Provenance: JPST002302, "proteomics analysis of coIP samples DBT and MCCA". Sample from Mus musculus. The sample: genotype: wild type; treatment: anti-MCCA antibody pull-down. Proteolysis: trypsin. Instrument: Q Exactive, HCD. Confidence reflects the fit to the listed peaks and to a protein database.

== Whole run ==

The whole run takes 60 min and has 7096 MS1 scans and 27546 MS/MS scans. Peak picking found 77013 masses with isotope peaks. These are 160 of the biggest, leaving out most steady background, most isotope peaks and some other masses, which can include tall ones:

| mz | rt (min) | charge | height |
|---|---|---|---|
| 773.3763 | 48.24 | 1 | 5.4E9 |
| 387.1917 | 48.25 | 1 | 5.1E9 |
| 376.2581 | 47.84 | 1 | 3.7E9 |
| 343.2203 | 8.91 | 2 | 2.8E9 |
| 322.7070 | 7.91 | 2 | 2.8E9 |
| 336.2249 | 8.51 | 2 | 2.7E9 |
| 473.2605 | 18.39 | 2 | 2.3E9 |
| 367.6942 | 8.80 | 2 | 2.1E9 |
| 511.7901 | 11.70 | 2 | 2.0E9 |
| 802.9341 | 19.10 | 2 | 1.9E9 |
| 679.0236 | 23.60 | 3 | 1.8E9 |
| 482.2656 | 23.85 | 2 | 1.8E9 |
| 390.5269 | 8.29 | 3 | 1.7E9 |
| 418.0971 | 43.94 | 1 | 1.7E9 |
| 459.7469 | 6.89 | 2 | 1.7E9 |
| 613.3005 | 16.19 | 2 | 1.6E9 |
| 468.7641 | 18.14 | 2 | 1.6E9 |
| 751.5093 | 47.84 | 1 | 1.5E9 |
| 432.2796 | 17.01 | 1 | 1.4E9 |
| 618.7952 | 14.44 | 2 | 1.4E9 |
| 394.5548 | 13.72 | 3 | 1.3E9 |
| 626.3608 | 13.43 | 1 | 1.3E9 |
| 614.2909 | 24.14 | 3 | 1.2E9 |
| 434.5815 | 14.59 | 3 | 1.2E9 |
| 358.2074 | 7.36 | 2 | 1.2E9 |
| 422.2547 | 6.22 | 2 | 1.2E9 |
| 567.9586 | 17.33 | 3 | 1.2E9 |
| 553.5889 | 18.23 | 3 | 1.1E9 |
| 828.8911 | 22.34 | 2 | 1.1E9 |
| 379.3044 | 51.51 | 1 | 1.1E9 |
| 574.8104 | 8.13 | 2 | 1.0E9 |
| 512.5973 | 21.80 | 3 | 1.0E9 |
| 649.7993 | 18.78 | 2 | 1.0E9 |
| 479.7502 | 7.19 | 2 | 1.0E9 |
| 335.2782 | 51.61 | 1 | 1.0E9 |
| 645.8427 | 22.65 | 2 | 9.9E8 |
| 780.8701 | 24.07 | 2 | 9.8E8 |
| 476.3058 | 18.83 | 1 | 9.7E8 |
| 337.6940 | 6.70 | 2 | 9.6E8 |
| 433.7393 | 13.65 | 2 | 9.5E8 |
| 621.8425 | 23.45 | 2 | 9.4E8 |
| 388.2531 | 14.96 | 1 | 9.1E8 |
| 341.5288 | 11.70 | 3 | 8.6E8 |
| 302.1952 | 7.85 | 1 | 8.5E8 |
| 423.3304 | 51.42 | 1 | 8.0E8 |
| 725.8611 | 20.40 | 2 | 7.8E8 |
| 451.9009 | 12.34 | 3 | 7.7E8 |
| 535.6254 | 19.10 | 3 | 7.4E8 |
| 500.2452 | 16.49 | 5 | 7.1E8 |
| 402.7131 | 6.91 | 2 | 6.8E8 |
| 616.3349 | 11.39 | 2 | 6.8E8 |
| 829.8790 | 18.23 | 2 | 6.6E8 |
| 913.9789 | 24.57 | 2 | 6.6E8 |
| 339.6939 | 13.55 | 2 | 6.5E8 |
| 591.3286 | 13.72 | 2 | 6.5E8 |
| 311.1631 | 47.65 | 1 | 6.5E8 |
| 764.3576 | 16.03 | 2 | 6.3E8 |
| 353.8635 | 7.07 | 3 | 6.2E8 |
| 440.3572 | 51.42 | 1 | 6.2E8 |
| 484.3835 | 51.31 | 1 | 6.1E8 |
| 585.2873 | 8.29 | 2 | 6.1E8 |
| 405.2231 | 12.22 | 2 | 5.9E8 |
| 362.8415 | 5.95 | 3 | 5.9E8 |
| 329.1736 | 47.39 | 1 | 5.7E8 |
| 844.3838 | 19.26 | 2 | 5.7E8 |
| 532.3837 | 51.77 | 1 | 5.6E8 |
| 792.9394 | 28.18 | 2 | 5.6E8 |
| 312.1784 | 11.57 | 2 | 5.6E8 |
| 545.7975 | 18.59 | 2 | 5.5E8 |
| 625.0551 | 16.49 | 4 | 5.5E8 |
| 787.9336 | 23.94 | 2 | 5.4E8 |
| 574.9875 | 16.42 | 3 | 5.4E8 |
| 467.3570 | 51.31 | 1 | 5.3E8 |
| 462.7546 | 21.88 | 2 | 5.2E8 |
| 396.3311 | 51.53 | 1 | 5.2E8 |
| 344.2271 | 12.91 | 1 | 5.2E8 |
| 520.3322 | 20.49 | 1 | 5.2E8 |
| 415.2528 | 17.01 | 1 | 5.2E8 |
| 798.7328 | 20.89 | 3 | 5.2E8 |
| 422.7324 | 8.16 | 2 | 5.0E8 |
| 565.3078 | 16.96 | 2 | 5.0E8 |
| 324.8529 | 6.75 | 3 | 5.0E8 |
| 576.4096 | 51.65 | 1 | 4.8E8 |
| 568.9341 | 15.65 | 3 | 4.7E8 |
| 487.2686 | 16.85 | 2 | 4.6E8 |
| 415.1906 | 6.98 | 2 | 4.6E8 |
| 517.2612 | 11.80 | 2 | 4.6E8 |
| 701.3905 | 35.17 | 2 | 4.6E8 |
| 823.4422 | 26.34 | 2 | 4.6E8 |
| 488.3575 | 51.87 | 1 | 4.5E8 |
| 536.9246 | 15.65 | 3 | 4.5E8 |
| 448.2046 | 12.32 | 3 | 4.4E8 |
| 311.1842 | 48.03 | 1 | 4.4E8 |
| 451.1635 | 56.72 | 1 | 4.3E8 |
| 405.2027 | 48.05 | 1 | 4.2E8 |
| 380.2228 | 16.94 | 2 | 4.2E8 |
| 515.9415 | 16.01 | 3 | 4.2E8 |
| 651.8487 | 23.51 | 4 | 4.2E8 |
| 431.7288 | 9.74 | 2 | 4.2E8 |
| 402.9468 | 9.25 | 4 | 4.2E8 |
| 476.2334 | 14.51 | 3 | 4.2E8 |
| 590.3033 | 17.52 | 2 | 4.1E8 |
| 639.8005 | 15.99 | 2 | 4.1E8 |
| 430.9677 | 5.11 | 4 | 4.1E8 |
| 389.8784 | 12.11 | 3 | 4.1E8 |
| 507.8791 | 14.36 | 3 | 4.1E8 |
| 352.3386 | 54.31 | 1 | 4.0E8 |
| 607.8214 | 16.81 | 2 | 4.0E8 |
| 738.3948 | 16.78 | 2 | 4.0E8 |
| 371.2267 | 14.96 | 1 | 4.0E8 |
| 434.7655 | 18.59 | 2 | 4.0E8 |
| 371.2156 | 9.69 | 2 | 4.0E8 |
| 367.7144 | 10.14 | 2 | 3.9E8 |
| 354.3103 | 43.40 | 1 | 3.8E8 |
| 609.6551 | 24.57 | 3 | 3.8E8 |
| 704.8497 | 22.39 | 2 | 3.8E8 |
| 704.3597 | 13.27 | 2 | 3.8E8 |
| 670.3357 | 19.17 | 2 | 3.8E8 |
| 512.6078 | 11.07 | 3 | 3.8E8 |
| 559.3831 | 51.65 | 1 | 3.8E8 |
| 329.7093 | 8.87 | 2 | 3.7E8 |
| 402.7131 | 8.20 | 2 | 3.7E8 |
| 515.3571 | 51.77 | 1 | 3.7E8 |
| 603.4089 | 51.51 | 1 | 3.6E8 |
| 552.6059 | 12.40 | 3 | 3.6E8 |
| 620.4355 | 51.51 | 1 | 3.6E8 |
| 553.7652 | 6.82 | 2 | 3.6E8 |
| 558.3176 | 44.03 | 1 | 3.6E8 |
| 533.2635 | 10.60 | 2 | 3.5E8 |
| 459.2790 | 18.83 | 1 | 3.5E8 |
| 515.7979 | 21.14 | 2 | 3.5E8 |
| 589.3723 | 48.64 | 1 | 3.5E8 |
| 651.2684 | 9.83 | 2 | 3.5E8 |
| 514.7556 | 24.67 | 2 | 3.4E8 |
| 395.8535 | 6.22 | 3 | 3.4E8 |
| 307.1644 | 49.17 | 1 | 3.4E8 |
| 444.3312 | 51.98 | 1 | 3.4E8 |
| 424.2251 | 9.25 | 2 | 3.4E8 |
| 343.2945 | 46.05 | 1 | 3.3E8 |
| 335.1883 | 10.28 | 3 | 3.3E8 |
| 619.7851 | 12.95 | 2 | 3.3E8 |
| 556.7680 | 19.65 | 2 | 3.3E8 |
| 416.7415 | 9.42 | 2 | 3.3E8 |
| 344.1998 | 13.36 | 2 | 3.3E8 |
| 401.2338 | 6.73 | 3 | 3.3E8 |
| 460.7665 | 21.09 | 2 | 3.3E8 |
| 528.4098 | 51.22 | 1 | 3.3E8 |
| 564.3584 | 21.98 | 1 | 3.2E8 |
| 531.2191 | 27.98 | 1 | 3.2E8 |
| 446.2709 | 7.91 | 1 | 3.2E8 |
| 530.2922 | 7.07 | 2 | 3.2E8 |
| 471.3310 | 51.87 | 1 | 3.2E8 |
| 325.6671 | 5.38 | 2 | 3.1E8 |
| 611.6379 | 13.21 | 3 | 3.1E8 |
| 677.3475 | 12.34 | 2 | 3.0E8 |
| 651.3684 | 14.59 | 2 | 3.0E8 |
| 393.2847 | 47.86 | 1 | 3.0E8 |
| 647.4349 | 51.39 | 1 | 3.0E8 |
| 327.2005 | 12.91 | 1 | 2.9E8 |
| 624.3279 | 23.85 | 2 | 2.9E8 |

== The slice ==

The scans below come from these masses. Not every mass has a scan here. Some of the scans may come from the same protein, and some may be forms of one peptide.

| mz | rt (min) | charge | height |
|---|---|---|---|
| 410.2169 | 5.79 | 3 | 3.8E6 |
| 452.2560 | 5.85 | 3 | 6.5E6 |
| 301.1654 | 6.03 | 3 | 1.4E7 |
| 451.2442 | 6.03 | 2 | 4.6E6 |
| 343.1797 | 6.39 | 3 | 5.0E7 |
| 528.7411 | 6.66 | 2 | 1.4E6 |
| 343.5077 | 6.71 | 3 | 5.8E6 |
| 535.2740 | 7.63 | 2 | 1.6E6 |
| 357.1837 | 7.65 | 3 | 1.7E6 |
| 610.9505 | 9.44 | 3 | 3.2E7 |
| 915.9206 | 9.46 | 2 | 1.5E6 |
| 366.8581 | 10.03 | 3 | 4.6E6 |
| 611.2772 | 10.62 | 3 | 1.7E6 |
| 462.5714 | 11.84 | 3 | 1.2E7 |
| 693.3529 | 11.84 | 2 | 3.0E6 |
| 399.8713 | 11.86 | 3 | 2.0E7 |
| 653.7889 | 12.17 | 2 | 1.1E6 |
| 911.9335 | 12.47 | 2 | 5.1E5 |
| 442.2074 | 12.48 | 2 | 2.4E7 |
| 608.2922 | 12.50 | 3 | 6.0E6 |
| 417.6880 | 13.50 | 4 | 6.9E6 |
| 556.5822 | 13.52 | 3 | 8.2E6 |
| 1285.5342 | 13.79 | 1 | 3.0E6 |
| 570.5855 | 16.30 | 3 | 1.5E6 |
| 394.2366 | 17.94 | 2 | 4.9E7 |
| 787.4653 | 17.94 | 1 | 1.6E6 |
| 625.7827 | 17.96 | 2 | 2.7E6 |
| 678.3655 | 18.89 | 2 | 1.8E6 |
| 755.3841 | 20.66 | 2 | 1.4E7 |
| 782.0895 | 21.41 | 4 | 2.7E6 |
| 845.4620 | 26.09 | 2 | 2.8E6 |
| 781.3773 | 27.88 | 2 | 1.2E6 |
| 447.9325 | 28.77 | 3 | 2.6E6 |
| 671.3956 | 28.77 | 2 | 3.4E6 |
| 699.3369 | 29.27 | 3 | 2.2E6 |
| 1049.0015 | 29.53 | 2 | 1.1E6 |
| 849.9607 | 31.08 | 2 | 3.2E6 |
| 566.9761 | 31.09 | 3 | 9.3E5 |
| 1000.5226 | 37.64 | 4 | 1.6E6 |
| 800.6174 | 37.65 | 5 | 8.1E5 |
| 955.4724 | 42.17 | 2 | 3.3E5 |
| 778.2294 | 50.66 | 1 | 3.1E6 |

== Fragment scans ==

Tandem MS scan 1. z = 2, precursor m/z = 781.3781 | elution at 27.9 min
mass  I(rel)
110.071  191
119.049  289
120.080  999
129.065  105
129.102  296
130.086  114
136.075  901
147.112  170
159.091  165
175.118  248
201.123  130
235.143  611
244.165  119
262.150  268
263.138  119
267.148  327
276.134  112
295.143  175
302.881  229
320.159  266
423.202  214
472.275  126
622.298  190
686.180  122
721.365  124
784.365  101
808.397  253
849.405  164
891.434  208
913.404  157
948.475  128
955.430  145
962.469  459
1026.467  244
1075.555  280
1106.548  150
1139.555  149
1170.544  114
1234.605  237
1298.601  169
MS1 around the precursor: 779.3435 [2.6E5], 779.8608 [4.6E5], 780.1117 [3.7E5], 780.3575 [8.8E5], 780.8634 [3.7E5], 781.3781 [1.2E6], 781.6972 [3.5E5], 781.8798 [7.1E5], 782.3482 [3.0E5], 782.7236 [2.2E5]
Best hit: FFQLAM(ox)SVC(cam)SSLR (99%)
From: Small ribosomal subunit protein mS39 (Ptcd3, Q14C51)
Marked peaks:
175.118	y1
622.298	y5
721.365	y6
808.397	y7
955.430	y8
1026.467	y9
1139.555	y10
295.143	b2
423.202	b3
891.434	y8-CH4SO
962.469	y9-CH4SO
1075.555	y10-CH4SO
267.148	a2
120.080	immonium F

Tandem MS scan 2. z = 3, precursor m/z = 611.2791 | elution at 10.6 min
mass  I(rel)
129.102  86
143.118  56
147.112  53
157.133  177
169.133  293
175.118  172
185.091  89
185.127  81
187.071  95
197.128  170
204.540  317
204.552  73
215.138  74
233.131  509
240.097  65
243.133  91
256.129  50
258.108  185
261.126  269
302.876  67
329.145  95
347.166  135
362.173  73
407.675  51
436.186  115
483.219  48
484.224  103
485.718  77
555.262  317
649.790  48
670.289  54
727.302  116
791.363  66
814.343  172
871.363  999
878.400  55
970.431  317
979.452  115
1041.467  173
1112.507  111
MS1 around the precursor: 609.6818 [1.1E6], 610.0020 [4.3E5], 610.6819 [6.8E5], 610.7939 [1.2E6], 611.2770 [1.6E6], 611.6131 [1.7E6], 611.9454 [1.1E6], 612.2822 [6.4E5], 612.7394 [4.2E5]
Best hit: M(ox)LTTAGQ(deam)AAVGSGDAHGDR (95%)
From: Plakophilin-2 (Pkp2, Q9CQ73)
Marked peaks:
175.118	y1
347.166	y3
484.224	y4
555.262	y5
670.289	y6
814.343	y8
407.675	y8^2+
871.363	y9
436.186	y9^2+
970.431	y10
485.718	y10^2+
1041.467	y11
1112.507	y12
649.790	y14^2+
261.126	b2
362.173	b3
791.363	b8
197.128	b2-CH4SO
233.131	a2
187.071	GQ(deam) internal
215.138	LT internal
258.108	AGQ(deam) internal
329.145	AGQ(deam)A internal

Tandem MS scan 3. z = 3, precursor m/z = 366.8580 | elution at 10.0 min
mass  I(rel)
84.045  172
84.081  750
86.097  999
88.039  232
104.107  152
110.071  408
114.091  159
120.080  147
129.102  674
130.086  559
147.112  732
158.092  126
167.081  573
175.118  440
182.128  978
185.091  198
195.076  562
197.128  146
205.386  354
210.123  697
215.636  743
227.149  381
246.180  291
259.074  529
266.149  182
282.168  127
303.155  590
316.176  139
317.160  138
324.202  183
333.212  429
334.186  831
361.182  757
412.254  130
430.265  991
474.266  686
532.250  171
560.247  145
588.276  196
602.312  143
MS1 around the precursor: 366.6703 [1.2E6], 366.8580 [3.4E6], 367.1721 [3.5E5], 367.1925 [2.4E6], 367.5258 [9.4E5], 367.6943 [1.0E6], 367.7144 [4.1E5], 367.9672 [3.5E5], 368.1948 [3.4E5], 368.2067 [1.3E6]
Best hit: M(ox)LHVGDPSVK (99%)
From: Plakophilin-2 (Pkp2, Q9CQ73)
Marked peaks:
147.112	y1
246.180	y2
333.212	y3
430.265	y4
215.636	y4^2+
602.312	y6
129.102	y1-H2O
130.086	y1-NH3
412.254	y4-H2O
197.128	b2-CH4SO
334.186	b3-CH4SO
361.182	prec-NH3^3+
84.081	immonium K-NH3
86.097	immonium L/I
88.039	immonium D
110.071	immonium H

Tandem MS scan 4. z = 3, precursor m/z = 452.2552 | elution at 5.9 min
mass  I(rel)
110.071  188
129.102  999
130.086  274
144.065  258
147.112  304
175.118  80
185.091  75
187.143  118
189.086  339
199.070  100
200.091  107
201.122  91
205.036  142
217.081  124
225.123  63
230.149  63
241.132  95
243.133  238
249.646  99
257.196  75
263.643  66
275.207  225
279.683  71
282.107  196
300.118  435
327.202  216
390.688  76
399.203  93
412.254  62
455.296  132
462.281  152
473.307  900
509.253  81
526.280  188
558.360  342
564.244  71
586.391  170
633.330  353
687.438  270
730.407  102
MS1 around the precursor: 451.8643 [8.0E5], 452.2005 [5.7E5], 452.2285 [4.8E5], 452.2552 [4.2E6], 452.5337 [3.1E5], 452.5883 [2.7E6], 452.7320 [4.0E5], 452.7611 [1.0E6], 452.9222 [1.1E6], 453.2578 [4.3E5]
Best hit: KM(ox)LHVGDPSVKK (90%)
From: Plakophilin-2 (Pkp2, Q9CQ73)
Marked peaks:
147.112	y1
275.207	y2
558.360	y5
279.683	y5^2+
730.407	y7
526.280	b4
263.643	b4^2+
399.203	b7^2+
129.102	y1-H2O
130.086	y1-NH3
257.196	y2-H2O
462.281	b4-CH4SO
509.253	b4-NH3
390.688	b7-NH3^2+
282.107	DPS-H2O internal
300.118	DPS internal
412.254	PSVK internal
110.071	immonium H

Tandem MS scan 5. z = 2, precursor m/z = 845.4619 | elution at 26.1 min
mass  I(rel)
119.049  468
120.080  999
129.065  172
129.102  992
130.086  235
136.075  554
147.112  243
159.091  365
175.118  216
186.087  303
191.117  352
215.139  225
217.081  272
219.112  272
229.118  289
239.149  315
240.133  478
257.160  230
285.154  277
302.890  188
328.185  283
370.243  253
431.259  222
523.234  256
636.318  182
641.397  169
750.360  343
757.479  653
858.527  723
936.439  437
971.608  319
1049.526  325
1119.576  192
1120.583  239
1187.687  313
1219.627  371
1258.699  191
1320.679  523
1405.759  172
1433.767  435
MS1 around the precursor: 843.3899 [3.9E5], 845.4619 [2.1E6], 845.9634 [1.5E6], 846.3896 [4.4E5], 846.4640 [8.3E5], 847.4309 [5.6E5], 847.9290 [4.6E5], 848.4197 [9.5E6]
Best hit: KQITGLLWNLSSSDK (99%)
From: Plakophilin-2 (Pkp2, Q9CQ73)
Marked peaks:
147.112	y1
523.234	y5
636.318	y6
750.360	y7
936.439	y8
1049.526	y9
1219.627	y11
1320.679	y12
1433.767	y13
257.160	b2
370.243	b3
641.397	b6
129.102	y1-H2O
130.086	y1-NH3
239.149	b2-H2O
240.133	b2-NH3
159.091	immonium W

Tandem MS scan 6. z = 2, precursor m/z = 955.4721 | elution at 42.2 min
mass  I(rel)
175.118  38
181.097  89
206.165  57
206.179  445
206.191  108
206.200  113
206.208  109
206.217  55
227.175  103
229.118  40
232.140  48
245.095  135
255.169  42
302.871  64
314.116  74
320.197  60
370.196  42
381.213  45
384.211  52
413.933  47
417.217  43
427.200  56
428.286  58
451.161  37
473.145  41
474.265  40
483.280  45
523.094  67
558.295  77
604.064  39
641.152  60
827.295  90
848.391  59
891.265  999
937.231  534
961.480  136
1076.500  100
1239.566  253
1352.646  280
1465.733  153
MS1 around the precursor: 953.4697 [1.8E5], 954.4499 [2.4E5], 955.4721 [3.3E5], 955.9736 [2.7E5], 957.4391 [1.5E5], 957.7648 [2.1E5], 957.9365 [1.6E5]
Best hit: M(ox)PSLIIYDIMNELEGR (99%)
From: Small ribosomal subunit protein mS39 (Ptcd3, Q14C51)
Marked peaks:
175.118	y1
232.140	y2
474.265	y4
848.391	y7
961.480	y8
1076.500	y9
1239.566	y10
1352.646	y11
1465.733	y12
245.095	b2
558.295	b5
181.097	b2-CH4SO
314.116	b3-H2O
381.213	b4-CH4SO
427.200	b4-H2O

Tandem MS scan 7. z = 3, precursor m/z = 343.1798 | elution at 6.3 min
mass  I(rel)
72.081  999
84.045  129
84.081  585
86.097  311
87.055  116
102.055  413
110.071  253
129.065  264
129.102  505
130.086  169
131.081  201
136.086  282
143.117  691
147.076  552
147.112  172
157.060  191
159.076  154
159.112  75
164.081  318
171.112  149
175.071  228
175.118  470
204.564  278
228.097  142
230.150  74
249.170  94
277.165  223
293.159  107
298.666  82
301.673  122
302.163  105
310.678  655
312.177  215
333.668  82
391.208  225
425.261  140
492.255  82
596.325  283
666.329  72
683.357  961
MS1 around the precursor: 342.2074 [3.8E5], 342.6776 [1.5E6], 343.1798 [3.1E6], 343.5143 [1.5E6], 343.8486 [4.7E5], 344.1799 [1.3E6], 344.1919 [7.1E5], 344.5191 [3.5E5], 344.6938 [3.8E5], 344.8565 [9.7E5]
Best hit: SSAVSGNLHR (99%)
From: Plakophilin-2 (Pkp2, Q9CQ73)
Marked peaks:
175.118	y1
312.177	y2
425.261	y3
596.325	y5
298.666	y5^2+
683.357	y6
175.071	b2
666.329	y6-NH3
333.668	y6-NH3^2+
157.060	b2-H2O
228.097	b3-H2O
147.076	a2
131.081	SA-CO internal
143.117	AV-CO internal
159.076	SA internal
171.112	AV internal
72.081	immonium V
86.097	immonium L/I
87.055	immonium N
110.071	immonium H

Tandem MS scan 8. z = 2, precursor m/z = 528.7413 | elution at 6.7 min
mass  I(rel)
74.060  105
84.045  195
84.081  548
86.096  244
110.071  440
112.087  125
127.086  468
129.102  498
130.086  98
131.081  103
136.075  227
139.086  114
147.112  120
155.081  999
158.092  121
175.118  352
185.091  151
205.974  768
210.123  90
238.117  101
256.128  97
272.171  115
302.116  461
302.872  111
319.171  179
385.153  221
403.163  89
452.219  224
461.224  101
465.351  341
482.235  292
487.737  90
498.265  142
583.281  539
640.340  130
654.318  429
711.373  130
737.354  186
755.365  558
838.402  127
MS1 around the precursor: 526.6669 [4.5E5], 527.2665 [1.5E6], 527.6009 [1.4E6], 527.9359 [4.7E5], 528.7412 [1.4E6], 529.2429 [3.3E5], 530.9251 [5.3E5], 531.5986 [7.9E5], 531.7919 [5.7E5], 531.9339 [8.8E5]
Best hit: (+26)-AGM(ox)TATYGSR (90%)
From: Plakophilin-2 (Pkp2, Q9CQ73)
Marked peaks:
175.118	y1
319.171	y3
482.235	y4
583.281	y5
654.318	y6
755.365	y7
155.081	b2
302.116	b3
403.163	b4
158.092	y1-NH3
737.354	y7-H2O
838.402	y8-CH4SO
238.117	b3-CH4SO
385.153	b4-H2O
127.086	a2
74.060	immonium T
112.087	immonium R-NH3
136.075	immonium Y

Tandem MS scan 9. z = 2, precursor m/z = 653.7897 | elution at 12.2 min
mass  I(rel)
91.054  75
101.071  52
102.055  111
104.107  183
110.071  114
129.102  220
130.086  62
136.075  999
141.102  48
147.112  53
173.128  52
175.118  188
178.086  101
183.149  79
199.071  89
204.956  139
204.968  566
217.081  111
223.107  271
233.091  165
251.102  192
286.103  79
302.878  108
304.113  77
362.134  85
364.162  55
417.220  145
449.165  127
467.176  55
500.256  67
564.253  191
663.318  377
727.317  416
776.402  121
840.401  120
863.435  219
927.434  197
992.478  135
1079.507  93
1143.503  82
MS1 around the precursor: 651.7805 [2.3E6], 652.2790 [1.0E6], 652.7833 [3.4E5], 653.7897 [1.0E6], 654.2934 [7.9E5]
Best hit: YSQ(deam)SIYM(ox)QNR (99%)
From: Plakophilin-2 (Pkp2, Q9CQ73)
Marked peaks:
175.118	y1
417.220	y3
564.253	y4
727.317	y5
364.162	y5^2+
840.401	y6
927.434	y7
1143.503	y9
251.102	b2
467.176	b4
500.256	y4-CH4SO
663.318	y5-CH4SO
776.402	y6-CH4SO
863.435	y7-CH4SO
992.478	y8-CH4SO
1079.507	y9-CH4SO
233.091	b2-H2O
362.134	b3-H2O
449.165	b4-H2O
223.107	a2
199.071	SQ(deam)-H2O internal
217.081	SQ(deam) internal
286.103	SQ(deam)S-H2O internal
304.113	SQ(deam)S internal
101.071	immonium Q
136.075	immonium Y

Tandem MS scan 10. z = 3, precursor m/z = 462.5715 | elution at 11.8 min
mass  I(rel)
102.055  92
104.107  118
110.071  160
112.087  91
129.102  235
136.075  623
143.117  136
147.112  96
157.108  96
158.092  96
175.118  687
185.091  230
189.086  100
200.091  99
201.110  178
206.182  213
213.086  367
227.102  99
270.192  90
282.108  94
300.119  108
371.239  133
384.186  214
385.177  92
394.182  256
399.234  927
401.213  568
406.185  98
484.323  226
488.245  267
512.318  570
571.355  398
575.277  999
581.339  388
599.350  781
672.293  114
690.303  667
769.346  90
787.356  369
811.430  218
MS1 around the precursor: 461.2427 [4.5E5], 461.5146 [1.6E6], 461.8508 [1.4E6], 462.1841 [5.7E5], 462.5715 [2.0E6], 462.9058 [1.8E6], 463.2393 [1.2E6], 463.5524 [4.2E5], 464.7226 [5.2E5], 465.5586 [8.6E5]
Best hit: RLEISPDSSPER (99%)
From: Plakophilin-2 (Pkp2, Q9CQ73)
Marked peaks:
175.118	y1
401.213	y3
201.110	y3^2+
488.245	y4
575.277	y5
690.303	y6
787.356	y7
394.182	y7^2+
270.192	b2
399.234	b3
512.318	b4
599.350	b5
811.430	b7
157.108	y1-H2O
158.092	y1-NH3
384.186	y3-NH3
672.293	y6-H2O
769.346	y7-H2O
385.177	y7-H2O^2+
581.339	b5-H2O
371.239	a3
484.323	a4
571.355	a5
185.091	SP internal
213.086	PD internal
227.102	PE internal
282.108	SPD-H2O internal
300.119	SPD internal
102.055	immonium E
112.087	immonium R-NH3

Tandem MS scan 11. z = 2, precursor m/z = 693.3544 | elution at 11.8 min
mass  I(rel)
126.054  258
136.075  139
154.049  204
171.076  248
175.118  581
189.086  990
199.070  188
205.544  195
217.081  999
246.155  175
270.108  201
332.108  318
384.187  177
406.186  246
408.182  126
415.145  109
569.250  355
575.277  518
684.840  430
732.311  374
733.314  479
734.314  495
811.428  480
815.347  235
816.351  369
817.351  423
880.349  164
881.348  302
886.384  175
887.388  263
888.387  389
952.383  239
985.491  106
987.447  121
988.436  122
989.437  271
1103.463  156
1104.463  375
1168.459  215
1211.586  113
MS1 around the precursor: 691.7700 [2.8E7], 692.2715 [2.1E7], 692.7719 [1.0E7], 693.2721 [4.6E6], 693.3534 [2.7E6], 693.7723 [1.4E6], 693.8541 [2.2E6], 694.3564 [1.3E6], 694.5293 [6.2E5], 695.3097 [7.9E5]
The same neutral mass as scan 10, in a different charge state and at about the same time. Recurring here: that scan's b7, y1 and y5.
Best hit: RLEISPDSSPER (90%)
From: Plakophilin-2 (Pkp2, Q9CQ73)
Marked peaks:
175.118	y1
575.277	y5
811.428	b7
985.491	b9
1211.586	b11
384.187	y3-NH3
684.840	prec-NH3^2+

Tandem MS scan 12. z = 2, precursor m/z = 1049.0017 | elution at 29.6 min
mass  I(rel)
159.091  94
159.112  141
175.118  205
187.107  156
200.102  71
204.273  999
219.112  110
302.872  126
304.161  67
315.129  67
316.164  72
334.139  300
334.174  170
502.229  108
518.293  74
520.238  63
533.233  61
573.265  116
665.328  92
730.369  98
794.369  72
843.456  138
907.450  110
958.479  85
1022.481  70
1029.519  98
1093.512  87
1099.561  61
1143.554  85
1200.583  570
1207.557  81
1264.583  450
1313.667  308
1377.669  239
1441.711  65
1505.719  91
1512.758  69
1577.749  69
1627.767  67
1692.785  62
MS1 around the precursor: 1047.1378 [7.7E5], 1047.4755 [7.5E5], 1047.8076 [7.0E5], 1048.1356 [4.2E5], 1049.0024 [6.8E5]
Best hit: SVFADAQLGNADIEM(ox)TLER picked at isotope +1 (99%)
From: Plakophilin-2 (Pkp2, Q9CQ73)
Marked peaks:
175.118	y1
304.161	y2
518.293	y4
665.328	y5
794.369	y6
907.450	y7
1022.481	y8
1093.512	y9
1207.557	y10
1264.583	y11
1377.669	y12
1505.719	y13
187.107	b2
334.174	b3
520.238	b5
730.369	y6-CH4SO
843.456	y7-CH4SO
958.479	y8-CH4SO
1029.519	y9-CH4SO
1143.554	y10-CH4SO
1200.583	y11-CH4SO
1313.667	y12-CH4SO
1512.758	y14-CH4SO
316.164	b3-H2O
502.229	b5-H2O
573.265	b6-H2O
159.112	a2
200.102	AQ internal
219.112	FA internal
315.129	DAQ internal
334.139	FAD internal

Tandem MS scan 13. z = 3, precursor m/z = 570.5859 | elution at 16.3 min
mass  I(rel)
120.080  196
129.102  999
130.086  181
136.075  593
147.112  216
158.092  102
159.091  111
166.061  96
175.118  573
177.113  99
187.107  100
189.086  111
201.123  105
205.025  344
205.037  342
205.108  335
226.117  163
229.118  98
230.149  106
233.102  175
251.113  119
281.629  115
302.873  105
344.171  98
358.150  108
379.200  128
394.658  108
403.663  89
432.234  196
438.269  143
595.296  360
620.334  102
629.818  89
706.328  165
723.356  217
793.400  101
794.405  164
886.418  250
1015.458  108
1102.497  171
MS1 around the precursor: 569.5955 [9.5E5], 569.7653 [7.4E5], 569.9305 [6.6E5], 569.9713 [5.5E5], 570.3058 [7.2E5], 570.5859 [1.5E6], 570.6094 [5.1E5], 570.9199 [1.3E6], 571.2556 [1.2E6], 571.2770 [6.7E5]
Best hit: (ac)-AHYGHSEYQYAWR (85%) or anything else (15%)
From: Plakophilin-2 (Pkp2, Q9CQ73)
Marked peaks:
175.118	y1
432.234	y3
595.296	y4
723.356	y5
886.418	y6
1015.458	y7
1102.497	y8
251.113	b2
158.092	y1-NH3
344.171	y2-NH3
706.328	y5-NH3
233.102	b2-H2O
403.663	b7-H2O^2+
358.150	HYG internal
136.075	immonium Y
159.091	immonium W

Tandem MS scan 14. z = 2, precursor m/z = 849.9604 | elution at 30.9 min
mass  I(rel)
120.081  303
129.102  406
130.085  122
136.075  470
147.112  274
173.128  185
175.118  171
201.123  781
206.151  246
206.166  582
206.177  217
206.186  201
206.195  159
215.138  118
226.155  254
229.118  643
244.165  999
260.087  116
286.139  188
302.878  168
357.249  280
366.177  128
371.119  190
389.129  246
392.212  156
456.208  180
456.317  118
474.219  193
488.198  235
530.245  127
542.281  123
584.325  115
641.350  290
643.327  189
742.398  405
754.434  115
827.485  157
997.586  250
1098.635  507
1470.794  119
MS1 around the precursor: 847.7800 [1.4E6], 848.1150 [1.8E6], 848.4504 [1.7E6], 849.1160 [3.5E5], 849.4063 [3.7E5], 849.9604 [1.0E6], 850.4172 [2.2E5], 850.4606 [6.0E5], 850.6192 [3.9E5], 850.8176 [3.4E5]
Best hit: VEGSDITGIEEIVIPK (99%)
From: Small ribosomal subunit protein mS39 (Ptcd3, Q14C51)
Marked peaks:
147.112	y1
244.165	y2
357.249	y3
456.317	y4
827.485	y7
997.586	y9
1098.635	y10
1470.794	y14
229.118	b2
286.139	b3
488.198	b5
129.102	y1-H2O
130.085	y1-NH3
226.155	y2-H2O
201.123	a2
215.138	IT internal
260.087	GSD internal
389.129	EGSD internal

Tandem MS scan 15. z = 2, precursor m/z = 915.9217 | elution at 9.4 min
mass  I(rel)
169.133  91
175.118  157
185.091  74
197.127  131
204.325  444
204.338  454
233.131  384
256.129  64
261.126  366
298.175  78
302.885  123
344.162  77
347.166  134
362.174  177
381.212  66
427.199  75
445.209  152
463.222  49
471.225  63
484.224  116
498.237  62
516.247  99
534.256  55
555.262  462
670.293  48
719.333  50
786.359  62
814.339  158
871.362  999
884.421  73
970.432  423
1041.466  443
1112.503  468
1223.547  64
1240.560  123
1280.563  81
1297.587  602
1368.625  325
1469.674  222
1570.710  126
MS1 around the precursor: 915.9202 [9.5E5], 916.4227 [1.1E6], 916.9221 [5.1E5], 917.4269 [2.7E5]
Compared with scan 2, this peptide measures about 0.99 Da lighter. Shared peaks include scan 2's y4, y5, y6, y8, y9, y10, y11 and y12.
Best hit: M(ox)LTTAGQAAVGSGDAHGDR (99%)
From: Plakophilin-2 (Pkp2, Q9CQ73)
Marked peaks:
175.118	y1
347.166	y3
484.224	y4
555.262	y5
670.293	y6
814.339	y8
871.362	y9
970.432	y10
1041.466	y11
1112.503	y12
1240.560	y13
1297.587	y14
1368.625	y15
1469.674	y16
1570.710	y17
261.126	b2
362.174	b3
463.222	b4
534.256	b5
719.333	b7
1223.547	y13-NH3
1280.563	y14-NH3
197.127	b2-CH4SO
298.175	b3-CH4SO
344.162	b3-H2O
445.209	b4-H2O
516.247	b5-H2O
233.131	a2

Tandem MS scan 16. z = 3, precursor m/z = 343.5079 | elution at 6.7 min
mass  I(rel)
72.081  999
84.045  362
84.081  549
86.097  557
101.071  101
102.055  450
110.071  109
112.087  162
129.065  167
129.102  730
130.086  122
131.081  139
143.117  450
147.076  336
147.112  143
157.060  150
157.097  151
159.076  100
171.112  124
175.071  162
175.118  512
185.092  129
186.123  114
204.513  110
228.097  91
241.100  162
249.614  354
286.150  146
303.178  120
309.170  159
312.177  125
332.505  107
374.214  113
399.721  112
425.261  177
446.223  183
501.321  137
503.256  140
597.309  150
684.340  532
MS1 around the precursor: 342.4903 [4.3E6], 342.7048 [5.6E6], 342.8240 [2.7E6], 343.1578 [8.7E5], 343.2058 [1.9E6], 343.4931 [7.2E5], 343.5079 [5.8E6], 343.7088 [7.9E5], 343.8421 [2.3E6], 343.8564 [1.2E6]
Compared with scan 7, the neutral mass is about 0.98 Da heavier. Shared peaks include scan 7's b2, y1, y2 and y3. Moved by the same mass: scan 7's y5 to 597.309, y6 to 684.340.
Best hit: SSAVSGN(deam)LHR (98%)
From: Plakophilin-2 (Pkp2, Q9CQ73)
Marked peaks:
175.118	y1
312.177	y2
425.261	y3
597.309	y5
684.340	y6
175.071	b2
157.060	b2-H2O
228.097	b3-H2O
147.076	a2
131.081	SA-CO internal
143.117	AV-CO internal
159.076	SA internal
171.112	AV internal
72.081	immonium V
86.097	immonium L/I
110.071	immonium H
112.087	immonium R-NH3

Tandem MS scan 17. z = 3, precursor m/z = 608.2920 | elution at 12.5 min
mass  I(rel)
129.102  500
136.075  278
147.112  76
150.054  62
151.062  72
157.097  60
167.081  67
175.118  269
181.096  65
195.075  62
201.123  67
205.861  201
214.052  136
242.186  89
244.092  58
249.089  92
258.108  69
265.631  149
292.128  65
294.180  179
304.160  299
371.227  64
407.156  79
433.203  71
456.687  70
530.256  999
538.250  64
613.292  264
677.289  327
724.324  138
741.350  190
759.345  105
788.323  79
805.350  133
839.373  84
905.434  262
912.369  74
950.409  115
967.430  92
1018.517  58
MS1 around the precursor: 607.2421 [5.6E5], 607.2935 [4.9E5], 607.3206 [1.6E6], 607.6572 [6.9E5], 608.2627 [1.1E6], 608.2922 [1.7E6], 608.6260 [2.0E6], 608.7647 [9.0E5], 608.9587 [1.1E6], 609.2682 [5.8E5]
Best hit: LKEQYQDLQM(ox)PEER (98%)
From: Plakophilin-2 (Pkp2, Q9CQ73)
Marked peaks:
175.118	y1
304.160	y2
433.203	y3
530.256	y4
265.631	y4^2+
677.289	y5
805.350	y6
242.186	b2
371.227	b3
905.434	b7
1018.517	b8
613.292	y5-CH4SO
741.350	y6-CH4SO
788.323	y6-NH3
244.092	QD internal
258.108	EQ internal
292.128	QY internal
407.156	YQD internal
136.075	immonium Y

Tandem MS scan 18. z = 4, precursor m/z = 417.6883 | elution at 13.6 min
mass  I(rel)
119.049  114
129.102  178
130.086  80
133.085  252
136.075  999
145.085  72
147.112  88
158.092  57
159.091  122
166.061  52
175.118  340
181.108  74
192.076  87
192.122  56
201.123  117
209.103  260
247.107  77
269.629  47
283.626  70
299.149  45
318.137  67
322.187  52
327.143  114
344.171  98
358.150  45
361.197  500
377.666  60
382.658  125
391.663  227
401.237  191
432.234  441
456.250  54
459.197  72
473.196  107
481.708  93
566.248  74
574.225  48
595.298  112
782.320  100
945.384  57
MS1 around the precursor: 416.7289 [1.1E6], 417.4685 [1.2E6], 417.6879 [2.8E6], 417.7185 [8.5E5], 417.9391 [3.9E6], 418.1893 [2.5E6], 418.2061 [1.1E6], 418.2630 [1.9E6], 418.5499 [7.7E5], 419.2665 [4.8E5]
Against scan 13, this peptide measures about 42.01 Da lighter. The peaks in common include scan 13's y1, y3 and y4. Shifted by that mass: scan 13's b2 to 209.103.
Best hit: AHYGHSEYQYAWR (99%)
From: Plakophilin-2 (Pkp2, Q9CQ73)
Marked peaks:
175.118	y1
361.197	y2
432.234	y3
595.298	y4
209.103	b2
566.248	b5
283.626	b5^2+
327.143	b6^2+
782.320	b7
391.663	b7^2+
945.384	b8
473.196	b8^2+
158.092	y1-NH3
318.137	b6-H2O^2+
382.658	b7-H2O^2+
181.108	a2
344.171	a3
358.150	HYG internal
136.075	immonium Y
159.091	immonium W

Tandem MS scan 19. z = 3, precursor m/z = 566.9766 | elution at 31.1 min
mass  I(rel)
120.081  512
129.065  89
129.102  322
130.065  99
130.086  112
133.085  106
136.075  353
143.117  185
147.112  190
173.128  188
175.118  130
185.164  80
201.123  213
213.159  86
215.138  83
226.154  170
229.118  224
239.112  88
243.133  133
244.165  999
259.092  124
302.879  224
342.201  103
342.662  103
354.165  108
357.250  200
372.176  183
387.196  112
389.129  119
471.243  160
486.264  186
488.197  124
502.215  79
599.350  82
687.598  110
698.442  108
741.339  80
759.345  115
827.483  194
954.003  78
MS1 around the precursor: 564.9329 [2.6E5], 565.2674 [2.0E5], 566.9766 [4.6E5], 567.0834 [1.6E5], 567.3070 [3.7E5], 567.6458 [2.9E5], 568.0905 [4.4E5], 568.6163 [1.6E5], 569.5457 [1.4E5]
The same neutral mass as scan 14, at another charge and at about the same time. Shared peaks include that scan's b2, b5, y1, y2, y3 and y7.
Best hit: VEGSDITGIEEIVIPK (99%)
From: Small ribosomal subunit protein mS39 (Ptcd3, Q14C51)
Marked peaks:
147.112	y1
244.165	y2
357.250	y3
698.442	y6
827.483	y7
229.118	b2
488.197	b5
759.345	b8
129.102	y1-H2O
130.086	y1-NH3
226.154	y2-H2O
741.339	b8-H2O
201.123	a2
342.201	EIV internal
354.165	IEE-H2O internal
372.176	IEE internal
389.129	EGSD internal
471.243	EEIV internal

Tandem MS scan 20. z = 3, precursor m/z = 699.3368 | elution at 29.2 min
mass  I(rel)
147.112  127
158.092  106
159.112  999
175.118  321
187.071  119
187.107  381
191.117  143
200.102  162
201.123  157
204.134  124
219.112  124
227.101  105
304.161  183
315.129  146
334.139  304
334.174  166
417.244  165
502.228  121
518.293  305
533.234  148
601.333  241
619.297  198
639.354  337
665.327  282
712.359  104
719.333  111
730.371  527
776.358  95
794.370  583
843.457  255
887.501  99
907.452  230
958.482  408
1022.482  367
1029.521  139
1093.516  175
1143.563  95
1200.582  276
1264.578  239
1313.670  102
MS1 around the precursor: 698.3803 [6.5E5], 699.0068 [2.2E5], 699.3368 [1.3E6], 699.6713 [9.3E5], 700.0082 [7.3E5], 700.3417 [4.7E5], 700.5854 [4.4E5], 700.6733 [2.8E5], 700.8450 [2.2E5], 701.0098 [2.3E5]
Best hit: SVFADAQLGNADIEM(ox)TLER (99%)
From: Plakophilin-2 (Pkp2, Q9CQ73)
Marked peaks:
175.118	y1
304.161	y2
417.244	y3
518.293	y4
665.327	y5
794.370	y6
907.452	y7
1022.482	y8
1093.516	y9
1264.578	y11
187.107	b2
334.174	b3
719.333	b7
158.092	y1-NH3
730.371	y6-CH4SO
776.358	y6-H2O
843.457	y7-CH4SO
958.482	y8-CH4SO
1029.521	y9-CH4SO
1143.563	y10-CH4SO
1200.582	y11-CH4SO
1313.670	y12-CH4SO
502.228	b5-H2O
159.112	a2
187.071	AD internal
191.117	FA-CO internal
200.102	AQ internal
219.112	FA internal
315.129	DAQ internal
334.139	FAD internal

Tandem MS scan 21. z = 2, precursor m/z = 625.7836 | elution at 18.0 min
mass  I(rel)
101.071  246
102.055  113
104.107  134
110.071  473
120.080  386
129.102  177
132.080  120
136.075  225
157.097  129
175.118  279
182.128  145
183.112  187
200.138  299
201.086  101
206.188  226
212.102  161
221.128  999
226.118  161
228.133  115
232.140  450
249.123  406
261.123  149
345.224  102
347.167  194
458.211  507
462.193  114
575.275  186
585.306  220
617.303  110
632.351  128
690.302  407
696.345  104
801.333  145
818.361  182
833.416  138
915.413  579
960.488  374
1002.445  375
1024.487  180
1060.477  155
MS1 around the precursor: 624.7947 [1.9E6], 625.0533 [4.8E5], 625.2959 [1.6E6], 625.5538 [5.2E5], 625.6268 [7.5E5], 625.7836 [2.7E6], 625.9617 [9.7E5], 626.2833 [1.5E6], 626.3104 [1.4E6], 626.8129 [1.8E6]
Best hit: TFSPQDLDDGR (99%)
From: Small ribosomal subunit protein mS39 (Ptcd3, Q14C51)
Marked peaks:
175.118	y1
232.140	y2
347.167	y3
462.193	y4
575.275	y5
690.302	y6
818.361	y7
915.413	y8
458.211	y8^2+
1002.445	y9
249.123	b2
801.333	y7-NH3
221.128	a2
226.118	PQ internal
101.071	immonium Q
120.080	immonium F

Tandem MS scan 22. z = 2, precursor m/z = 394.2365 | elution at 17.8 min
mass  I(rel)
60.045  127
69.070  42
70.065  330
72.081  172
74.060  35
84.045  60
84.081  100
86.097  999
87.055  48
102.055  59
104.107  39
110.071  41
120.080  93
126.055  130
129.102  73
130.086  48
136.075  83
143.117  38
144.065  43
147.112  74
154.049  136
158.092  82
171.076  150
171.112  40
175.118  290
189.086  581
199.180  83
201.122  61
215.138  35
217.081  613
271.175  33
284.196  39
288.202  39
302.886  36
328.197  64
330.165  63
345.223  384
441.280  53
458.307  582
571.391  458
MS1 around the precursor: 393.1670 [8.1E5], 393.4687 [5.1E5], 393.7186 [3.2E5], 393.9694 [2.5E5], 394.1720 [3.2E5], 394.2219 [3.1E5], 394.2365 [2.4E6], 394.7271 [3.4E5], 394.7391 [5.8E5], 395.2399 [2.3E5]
Best hit: SEILGLR (99%)
From: Plakophilin-2 (Pkp2, Q9CQ73)
Marked peaks:
175.118	y1
288.202	y2
345.223	y3
458.307	y4
571.391	y5
217.081	b2
330.165	b3
158.092	y1-NH3
271.175	y2-NH3
328.197	y3-NH3
441.280	y4-NH3
60.045	a1
189.086	a2
143.117	LG-CO internal
171.112	LG internal
284.196	ILG internal
84.045	immonium E-H2O
86.097	immonium L/I
102.055	immonium E

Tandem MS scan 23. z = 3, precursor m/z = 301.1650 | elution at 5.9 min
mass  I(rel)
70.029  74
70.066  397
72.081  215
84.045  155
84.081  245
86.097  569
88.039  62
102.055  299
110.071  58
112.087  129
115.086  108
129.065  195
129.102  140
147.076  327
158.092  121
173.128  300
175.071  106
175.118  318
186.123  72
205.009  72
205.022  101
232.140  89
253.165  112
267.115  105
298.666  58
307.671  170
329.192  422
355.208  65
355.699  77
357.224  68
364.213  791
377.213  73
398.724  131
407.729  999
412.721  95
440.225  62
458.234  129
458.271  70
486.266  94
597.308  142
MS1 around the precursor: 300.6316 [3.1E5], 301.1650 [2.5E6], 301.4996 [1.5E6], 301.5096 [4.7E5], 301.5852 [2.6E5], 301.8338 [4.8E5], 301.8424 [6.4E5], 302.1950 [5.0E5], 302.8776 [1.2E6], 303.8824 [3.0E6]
Best hit: SSLREPGR (99%)
From: Plakophilin-2 (Pkp2, Q9CQ73)
Marked peaks:
175.118	y1
232.140	y2
329.192	y3
458.234	y4
307.671	y5^2+
364.213	y6^2+
407.729	y7^2+
175.071	b2
158.092	y1-NH3
440.225	y4-H2O
597.308	y5-NH3
298.666	y5-H2O^2+
355.208	y6-H2O^2+
355.699	y6-NH3^2+
398.724	y7-H2O^2+
147.076	a2
357.224	SLR internal
486.266	SLRE internal
70.066	immonium P
84.045	immonium E-H2O
86.097	immonium L/I
102.055	immonium E
112.087	immonium R-NH3

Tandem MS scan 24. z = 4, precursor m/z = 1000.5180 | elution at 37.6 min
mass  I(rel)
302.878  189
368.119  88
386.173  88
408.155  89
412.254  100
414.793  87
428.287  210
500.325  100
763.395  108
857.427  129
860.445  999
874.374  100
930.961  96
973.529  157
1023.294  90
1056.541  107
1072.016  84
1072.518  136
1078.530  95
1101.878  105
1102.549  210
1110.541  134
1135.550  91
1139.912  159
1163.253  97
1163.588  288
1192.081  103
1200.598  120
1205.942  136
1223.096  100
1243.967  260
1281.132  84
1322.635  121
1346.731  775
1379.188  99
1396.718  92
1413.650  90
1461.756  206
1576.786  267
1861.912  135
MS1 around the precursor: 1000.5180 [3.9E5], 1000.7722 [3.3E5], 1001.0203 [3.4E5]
Best hit: VAVLQALASTVNRDPTAAPYVFHDDPYLIPTSALESR picked at isotope +1 (30%) or VAVLQALASTVN(deam)RDPTAAPYVFHDDPYLIPTSALESR (25%) or VAVLQ(deam)ALASTVNRDPTAAPYVFHDDPYLIPTSALESR (20%) or anything else (25%)
From: Small ribosomal subunit protein mS39 (Ptcd3, Q14C51), if the peptide is right
Marked peaks (top candidate):
763.395	y7
860.445	y8
973.529	y9
1346.731	y12
1461.756	y13
1576.786	y14
857.427	y15^2+
930.961	y16^2+
1110.541	y19^2+
1101.878	y30^3+
1163.253	y32^3+
1205.942	y33^3+
1223.096	y22-H2O^2+
368.119	HDD internal
412.254	AVLQ internal
1163.588	y32^3+ M+1

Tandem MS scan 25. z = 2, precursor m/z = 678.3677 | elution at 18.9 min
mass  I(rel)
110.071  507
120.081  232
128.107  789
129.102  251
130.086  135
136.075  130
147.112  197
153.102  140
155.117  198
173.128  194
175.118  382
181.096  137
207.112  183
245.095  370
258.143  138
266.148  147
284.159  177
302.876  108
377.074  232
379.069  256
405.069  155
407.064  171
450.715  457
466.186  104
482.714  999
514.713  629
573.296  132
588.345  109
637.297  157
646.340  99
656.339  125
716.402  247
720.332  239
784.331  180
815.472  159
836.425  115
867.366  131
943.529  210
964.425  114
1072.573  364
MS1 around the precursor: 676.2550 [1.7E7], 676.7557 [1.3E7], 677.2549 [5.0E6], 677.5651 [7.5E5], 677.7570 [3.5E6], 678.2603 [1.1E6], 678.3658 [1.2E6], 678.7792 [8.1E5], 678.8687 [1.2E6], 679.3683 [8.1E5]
Best hit: (ac)-IQEQVQQTLAR (80%) or anything else (20%)
From: Plakophilin-2 (Pkp2, Q9CQ73), if the peptide is right
Marked peaks:
175.118	y1
588.345	y5
716.402	y6
815.472	y7
943.529	y8
1072.573	y9
284.159	b2
266.148	b2-H2O
128.107	a1

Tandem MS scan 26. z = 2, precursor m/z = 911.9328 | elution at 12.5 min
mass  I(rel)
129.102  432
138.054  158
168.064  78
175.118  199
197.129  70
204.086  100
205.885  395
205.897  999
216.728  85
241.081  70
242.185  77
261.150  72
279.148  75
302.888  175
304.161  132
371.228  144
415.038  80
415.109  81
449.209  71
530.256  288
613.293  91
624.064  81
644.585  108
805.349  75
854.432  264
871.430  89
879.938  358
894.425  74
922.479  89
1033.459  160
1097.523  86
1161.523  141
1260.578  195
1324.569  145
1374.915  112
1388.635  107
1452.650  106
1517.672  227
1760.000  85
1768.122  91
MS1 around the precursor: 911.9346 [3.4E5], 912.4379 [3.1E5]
The same neutral mass as scan 17, at another charge and at about the same time. The peaks in common include that scan's b2, b3, y1, y2, y4 and y6.
Best hit: LKEQYQDLQM(ox)PEER (98%)
From: Plakophilin-2 (Pkp2, Q9CQ73)
Marked peaks:
175.118	y1
304.161	y2
530.256	y4
805.349	y6
1033.459	y8
1161.523	y9
1324.569	y10
1452.650	y11
242.185	b2
371.228	b3
613.293	y5-CH4SO
854.432	y7-CH4SO
1097.523	y9-CH4SO
1260.578	y10-CH4SO
1388.635	y11-CH4SO
879.938	prec-CH4SO^2+

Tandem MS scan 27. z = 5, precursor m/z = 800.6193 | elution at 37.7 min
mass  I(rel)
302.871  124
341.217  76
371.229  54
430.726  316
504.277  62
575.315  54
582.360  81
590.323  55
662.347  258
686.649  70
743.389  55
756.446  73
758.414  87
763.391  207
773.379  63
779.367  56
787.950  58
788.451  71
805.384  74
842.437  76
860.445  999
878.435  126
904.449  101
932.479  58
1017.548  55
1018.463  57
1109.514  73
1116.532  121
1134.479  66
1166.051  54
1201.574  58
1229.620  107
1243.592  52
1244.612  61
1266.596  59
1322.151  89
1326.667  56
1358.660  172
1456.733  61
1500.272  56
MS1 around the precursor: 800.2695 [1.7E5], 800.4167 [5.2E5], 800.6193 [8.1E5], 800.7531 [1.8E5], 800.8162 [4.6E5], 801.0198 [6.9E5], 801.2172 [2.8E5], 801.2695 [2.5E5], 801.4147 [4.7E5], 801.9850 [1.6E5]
Best hit: VAVLQALASTVNRDPTAAPYVFHDDPYLIPTSALESR picked at isotope +1 (60%) or anything else (40%)
From: Small ribosomal subunit protein mS39 (Ptcd3, Q14C51), if the peptide is right
Marked peaks:
504.277	y4
575.315	y5
662.347	y6
763.391	y7
860.445	y8
430.726	y8^2+
582.360	b6
1326.667	b25^2+
1456.733	b27^2+
842.437	y8-H2O
341.217	VLQ internal

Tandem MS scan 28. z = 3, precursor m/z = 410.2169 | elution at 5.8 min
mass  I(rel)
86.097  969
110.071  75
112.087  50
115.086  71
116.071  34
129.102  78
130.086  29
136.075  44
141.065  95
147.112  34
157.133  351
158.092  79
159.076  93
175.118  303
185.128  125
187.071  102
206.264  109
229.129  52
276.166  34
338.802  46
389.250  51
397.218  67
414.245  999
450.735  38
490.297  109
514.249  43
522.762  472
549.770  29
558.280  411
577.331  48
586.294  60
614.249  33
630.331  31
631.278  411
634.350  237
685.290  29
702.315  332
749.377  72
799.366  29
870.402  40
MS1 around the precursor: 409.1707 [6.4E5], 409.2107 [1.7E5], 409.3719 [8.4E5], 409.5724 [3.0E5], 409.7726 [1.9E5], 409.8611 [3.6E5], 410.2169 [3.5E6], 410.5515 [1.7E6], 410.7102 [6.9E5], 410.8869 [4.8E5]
Best hit: LAGSSGR(me)GDPAAR (85%) or anything else (15%)
From: Plakophilin-2 (Pkp2, Q9CQ73)
Marked peaks:
175.118	y1
414.245	y4
586.294	y6
450.735	y9^2+
522.762	y11^2+
558.280	y12^2+
185.128	b2
158.092	y1-NH3
229.129	y2-NH3
397.218	y4-NH3
514.249	y11-NH3^2+
549.770	y12-NH3^2+
157.133	a2
86.097	immonium L/I
112.087	immonium R-NH3

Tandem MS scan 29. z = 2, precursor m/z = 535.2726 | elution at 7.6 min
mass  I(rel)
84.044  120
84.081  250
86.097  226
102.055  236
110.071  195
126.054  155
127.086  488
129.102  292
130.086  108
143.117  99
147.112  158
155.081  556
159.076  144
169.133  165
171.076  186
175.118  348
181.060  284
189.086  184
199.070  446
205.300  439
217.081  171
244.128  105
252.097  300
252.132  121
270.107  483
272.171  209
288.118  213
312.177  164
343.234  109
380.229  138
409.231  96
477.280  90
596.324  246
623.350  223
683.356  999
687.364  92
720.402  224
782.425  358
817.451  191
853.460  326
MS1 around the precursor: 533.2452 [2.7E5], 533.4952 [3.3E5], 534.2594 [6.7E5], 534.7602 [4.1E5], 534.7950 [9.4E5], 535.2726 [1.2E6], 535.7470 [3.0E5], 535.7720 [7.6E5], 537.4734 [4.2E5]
Compared with scan 7, this peptide measures about 42.01 Da heavier. Recurring here: scan 7's y1, y2, y5 and y6. Shifted by that mass: scan 7's b2 to 217.081.
Best hit: (ac)-SSAVSGNLHR (85%) or anything else (15%)
From: Plakophilin-2 (Pkp2, Q9CQ73)
Marked peaks:
175.118	y1
312.177	y2
596.324	y5
683.356	y6
782.425	y7
853.460	y8
217.081	b2
288.118	b3
199.070	b2-H2O
270.107	b3-H2O
102.055	a1
189.086	a2
159.076	SA internal
244.128	VSG internal
86.097	immonium L/I
110.071	immonium H

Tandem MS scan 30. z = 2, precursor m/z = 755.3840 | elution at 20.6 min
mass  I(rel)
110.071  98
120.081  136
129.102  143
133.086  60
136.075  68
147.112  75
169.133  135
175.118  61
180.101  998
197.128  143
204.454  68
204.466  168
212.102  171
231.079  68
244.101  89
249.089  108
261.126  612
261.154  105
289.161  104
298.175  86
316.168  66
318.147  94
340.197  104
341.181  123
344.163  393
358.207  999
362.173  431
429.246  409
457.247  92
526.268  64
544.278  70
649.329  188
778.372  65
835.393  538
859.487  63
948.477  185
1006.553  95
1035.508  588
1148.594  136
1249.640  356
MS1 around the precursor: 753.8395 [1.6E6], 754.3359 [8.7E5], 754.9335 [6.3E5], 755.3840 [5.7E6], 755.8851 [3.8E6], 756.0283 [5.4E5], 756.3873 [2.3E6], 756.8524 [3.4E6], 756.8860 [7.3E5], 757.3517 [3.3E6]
Best hit: IM(ox)TISIGEGYAPNK (99%)
From: Plakophilin-2 (Pkp2, Q9CQ73)
Marked peaks:
147.112	y1
261.154	y2
358.207	y3
429.246	y4
649.329	y6
778.372	y7
835.393	y8
948.477	y9
1035.508	y10
1148.594	y11
1249.640	y12
261.126	b2
362.173	b3
129.102	y1-H2O
340.197	y3-H2O
341.181	y3-NH3
197.128	b2-CH4SO
298.175	b3-CH4SO
344.163	b3-H2O
457.247	b4-H2O
544.278	b5-H2O
212.102	PN internal
231.079	M(ox)T-H2O internal
249.089	M(ox)T internal
136.075	immonium Y

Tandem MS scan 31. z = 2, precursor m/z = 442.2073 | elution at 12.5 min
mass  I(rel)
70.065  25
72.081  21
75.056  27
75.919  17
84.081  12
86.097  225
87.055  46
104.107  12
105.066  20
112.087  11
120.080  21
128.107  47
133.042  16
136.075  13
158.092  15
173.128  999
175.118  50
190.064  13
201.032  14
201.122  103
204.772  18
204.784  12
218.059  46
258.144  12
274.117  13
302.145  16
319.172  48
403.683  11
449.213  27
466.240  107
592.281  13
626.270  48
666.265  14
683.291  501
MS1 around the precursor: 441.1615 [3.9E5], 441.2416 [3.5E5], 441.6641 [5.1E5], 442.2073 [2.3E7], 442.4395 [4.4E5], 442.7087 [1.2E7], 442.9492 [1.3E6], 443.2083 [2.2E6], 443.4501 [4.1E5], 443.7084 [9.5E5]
Best hit: SIGC(cam)FGSR (99%)
From: Plakophilin-2 (Pkp2, Q9CQ73)
Marked peaks:
175.118	y1
319.172	y3
466.240	y4
626.270	y5
683.291	y6
201.122	b2
258.144	b3
158.092	y1-NH3
302.145	y3-NH3
449.213	y4-NH3
666.265	y6-NH3
173.128	a2
190.064	GC(cam)-CO internal
218.059	GC(cam) internal
86.097	immonium L/I
112.087	immonium R-NH3
120.080	immonium F
133.042	immonium C(cam)

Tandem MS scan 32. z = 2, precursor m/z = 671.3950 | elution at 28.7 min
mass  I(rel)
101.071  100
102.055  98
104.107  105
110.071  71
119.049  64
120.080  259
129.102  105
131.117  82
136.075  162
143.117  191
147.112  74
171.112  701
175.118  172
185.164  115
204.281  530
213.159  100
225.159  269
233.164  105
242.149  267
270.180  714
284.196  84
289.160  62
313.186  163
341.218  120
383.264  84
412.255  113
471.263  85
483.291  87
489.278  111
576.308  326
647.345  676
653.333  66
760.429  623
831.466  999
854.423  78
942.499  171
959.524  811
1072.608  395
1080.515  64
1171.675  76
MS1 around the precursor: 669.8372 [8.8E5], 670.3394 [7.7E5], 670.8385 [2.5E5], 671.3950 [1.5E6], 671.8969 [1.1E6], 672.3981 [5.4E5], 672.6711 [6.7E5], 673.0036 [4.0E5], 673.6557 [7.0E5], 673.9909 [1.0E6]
Best hit: VAVLQALASTVNR (99%)
From: Small ribosomal subunit protein mS39 (Ptcd3, Q14C51)
Marked peaks:
175.118	y1
289.160	y2
489.278	y4
576.308	y5
647.345	y6
760.429	y7
831.466	y8
959.524	y9
1072.608	y10
1171.675	y11
171.112	b2
270.180	b3
383.264	b4
471.263	y4-H2O
942.499	y9-NH3
143.117	a2
185.164	VL-CO internal
213.159	VL internal
242.149	LQ internal
284.196	AVL internal
313.186	LQA internal
341.218	VLQ internal
412.255	AVLQ internal
101.071	immonium Q

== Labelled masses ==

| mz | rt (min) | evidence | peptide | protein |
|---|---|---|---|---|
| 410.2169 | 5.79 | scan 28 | LAGSSGR(me)GDPAAR | Pkp2 |
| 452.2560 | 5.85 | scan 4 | KM(ox)LHVGDPSVKK | Pkp2 |
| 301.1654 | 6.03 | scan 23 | SSLREPGR | Pkp2 |
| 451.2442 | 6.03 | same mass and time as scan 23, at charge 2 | SSLREPGR | Pkp2 |
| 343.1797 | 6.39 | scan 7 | SSAVSGNLHR | Pkp2 |
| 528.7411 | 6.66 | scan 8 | (+26)-AGM(ox)TATYGSR | Pkp2 |
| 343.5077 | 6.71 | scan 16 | SSAVSGN(deam)LHR | Pkp2 |
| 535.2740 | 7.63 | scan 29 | (ac)-SSAVSGNLHR | Pkp2 |
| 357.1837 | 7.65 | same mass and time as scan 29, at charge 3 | (ac)-SSAVSGNLHR | Pkp2 |
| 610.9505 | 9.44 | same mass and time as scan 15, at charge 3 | M(ox)LTTAGQAAVGSGDAHGDR | Pkp2 |
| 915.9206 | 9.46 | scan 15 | M(ox)LTTAGQAAVGSGDAHGDR | Pkp2 |
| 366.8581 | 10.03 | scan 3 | M(ox)LHVGDPSVK | Pkp2 |
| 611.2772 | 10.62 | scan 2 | M(ox)LTTAGQ(deam)AAVGSGDAHGDR | Pkp2 |
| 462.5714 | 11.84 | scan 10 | RLEISPDSSPER | Pkp2 |
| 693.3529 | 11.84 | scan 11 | RLEISPDSSPER | Pkp2 |
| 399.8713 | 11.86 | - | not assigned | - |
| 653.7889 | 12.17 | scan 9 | YSQ(deam)SIYM(ox)QNR | Pkp2 |
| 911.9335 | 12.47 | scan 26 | LKEQYQDLQM(ox)PEER | Pkp2 |
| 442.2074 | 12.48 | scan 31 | SIGC(cam)FGSR | Pkp2 |
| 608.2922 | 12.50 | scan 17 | LKEQYQDLQM(ox)PEER | Pkp2 |
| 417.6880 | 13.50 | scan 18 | AHYGHSEYQYAWR | Pkp2 |
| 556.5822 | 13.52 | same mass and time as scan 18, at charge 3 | AHYGHSEYQYAWR | Pkp2 |
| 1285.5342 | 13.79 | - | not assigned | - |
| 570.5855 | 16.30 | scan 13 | (ac)-AHYGHSEYQYAWR | Pkp2 |
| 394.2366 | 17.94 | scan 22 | SEILGLR | Pkp2 |
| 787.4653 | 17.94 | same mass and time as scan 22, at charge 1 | SEILGLR | Pkp2 |
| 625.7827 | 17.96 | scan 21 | TFSPQDLDDGR | Ptcd3 |
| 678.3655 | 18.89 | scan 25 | (ac)-IQEQVQQTLAR (uncertain) | Pkp2, if the peptide is right |
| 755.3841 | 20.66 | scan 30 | IM(ox)TISIGEGYAPNK | Pkp2 |
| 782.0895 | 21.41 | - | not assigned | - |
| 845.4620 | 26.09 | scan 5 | KQITGLLWNLSSSDK | Pkp2 |
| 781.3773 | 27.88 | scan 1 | FFQLAM(ox)SVC(cam)SSLR | Ptcd3 |
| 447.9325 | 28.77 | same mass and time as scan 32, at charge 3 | VAVLQALASTVNR | Ptcd3 |
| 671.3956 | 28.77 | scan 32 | VAVLQALASTVNR | Ptcd3 |
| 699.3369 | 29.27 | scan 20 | SVFADAQLGNADIEM(ox)TLER | Pkp2 |
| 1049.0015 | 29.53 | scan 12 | SVFADAQLGNADIEM(ox)TLER picked at isotope +1 | Pkp2 |
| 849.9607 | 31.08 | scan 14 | VEGSDITGIEEIVIPK | Ptcd3 |
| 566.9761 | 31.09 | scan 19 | VEGSDITGIEEIVIPK | Ptcd3 |
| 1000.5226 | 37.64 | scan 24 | VAVLQALASTVNRDPTAAPYVFHDDPYLIPTSALESR picked at isotope +1 (only a guess) | Ptcd3, if the peptide is right |
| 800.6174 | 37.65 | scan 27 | VAVLQALASTVNRDPTAAPYVFHDDPYLIPTSALESR picked at isotope +1 (uncertain) | Ptcd3, if the peptide is right |
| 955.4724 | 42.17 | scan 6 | M(ox)PSLIIYDIMNELEGR | Ptcd3 |
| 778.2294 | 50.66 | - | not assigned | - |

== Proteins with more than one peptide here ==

- Scans 1, 6, 14, 19, 21 and 32: 5 peptides of Small ribosomal subunit protein mS39 (Ptcd3, Q14C51). These scans cover residues 47-62, 69-81 and 388-427 of its 685 residues. Scans 24 and 27 may belong here too.
- Scans 2, 3, 4, 5, 7, 8, 9, 10, 11, 12, 13, 15, 16, 17, 18, 20, 22, 23, 26, 28, 29, 30 and 31: 16 peptides of Plakophilin-2 (Pkp2, Q9CQ73). These scans cover residues 40-52, 70-79, 113-122, 147-171, 188-194, 268-313, 414-428, 540-549, 558-565, 569-582, 650-661 and 736-749 of its 795 residues. Scan 25 may belong here too.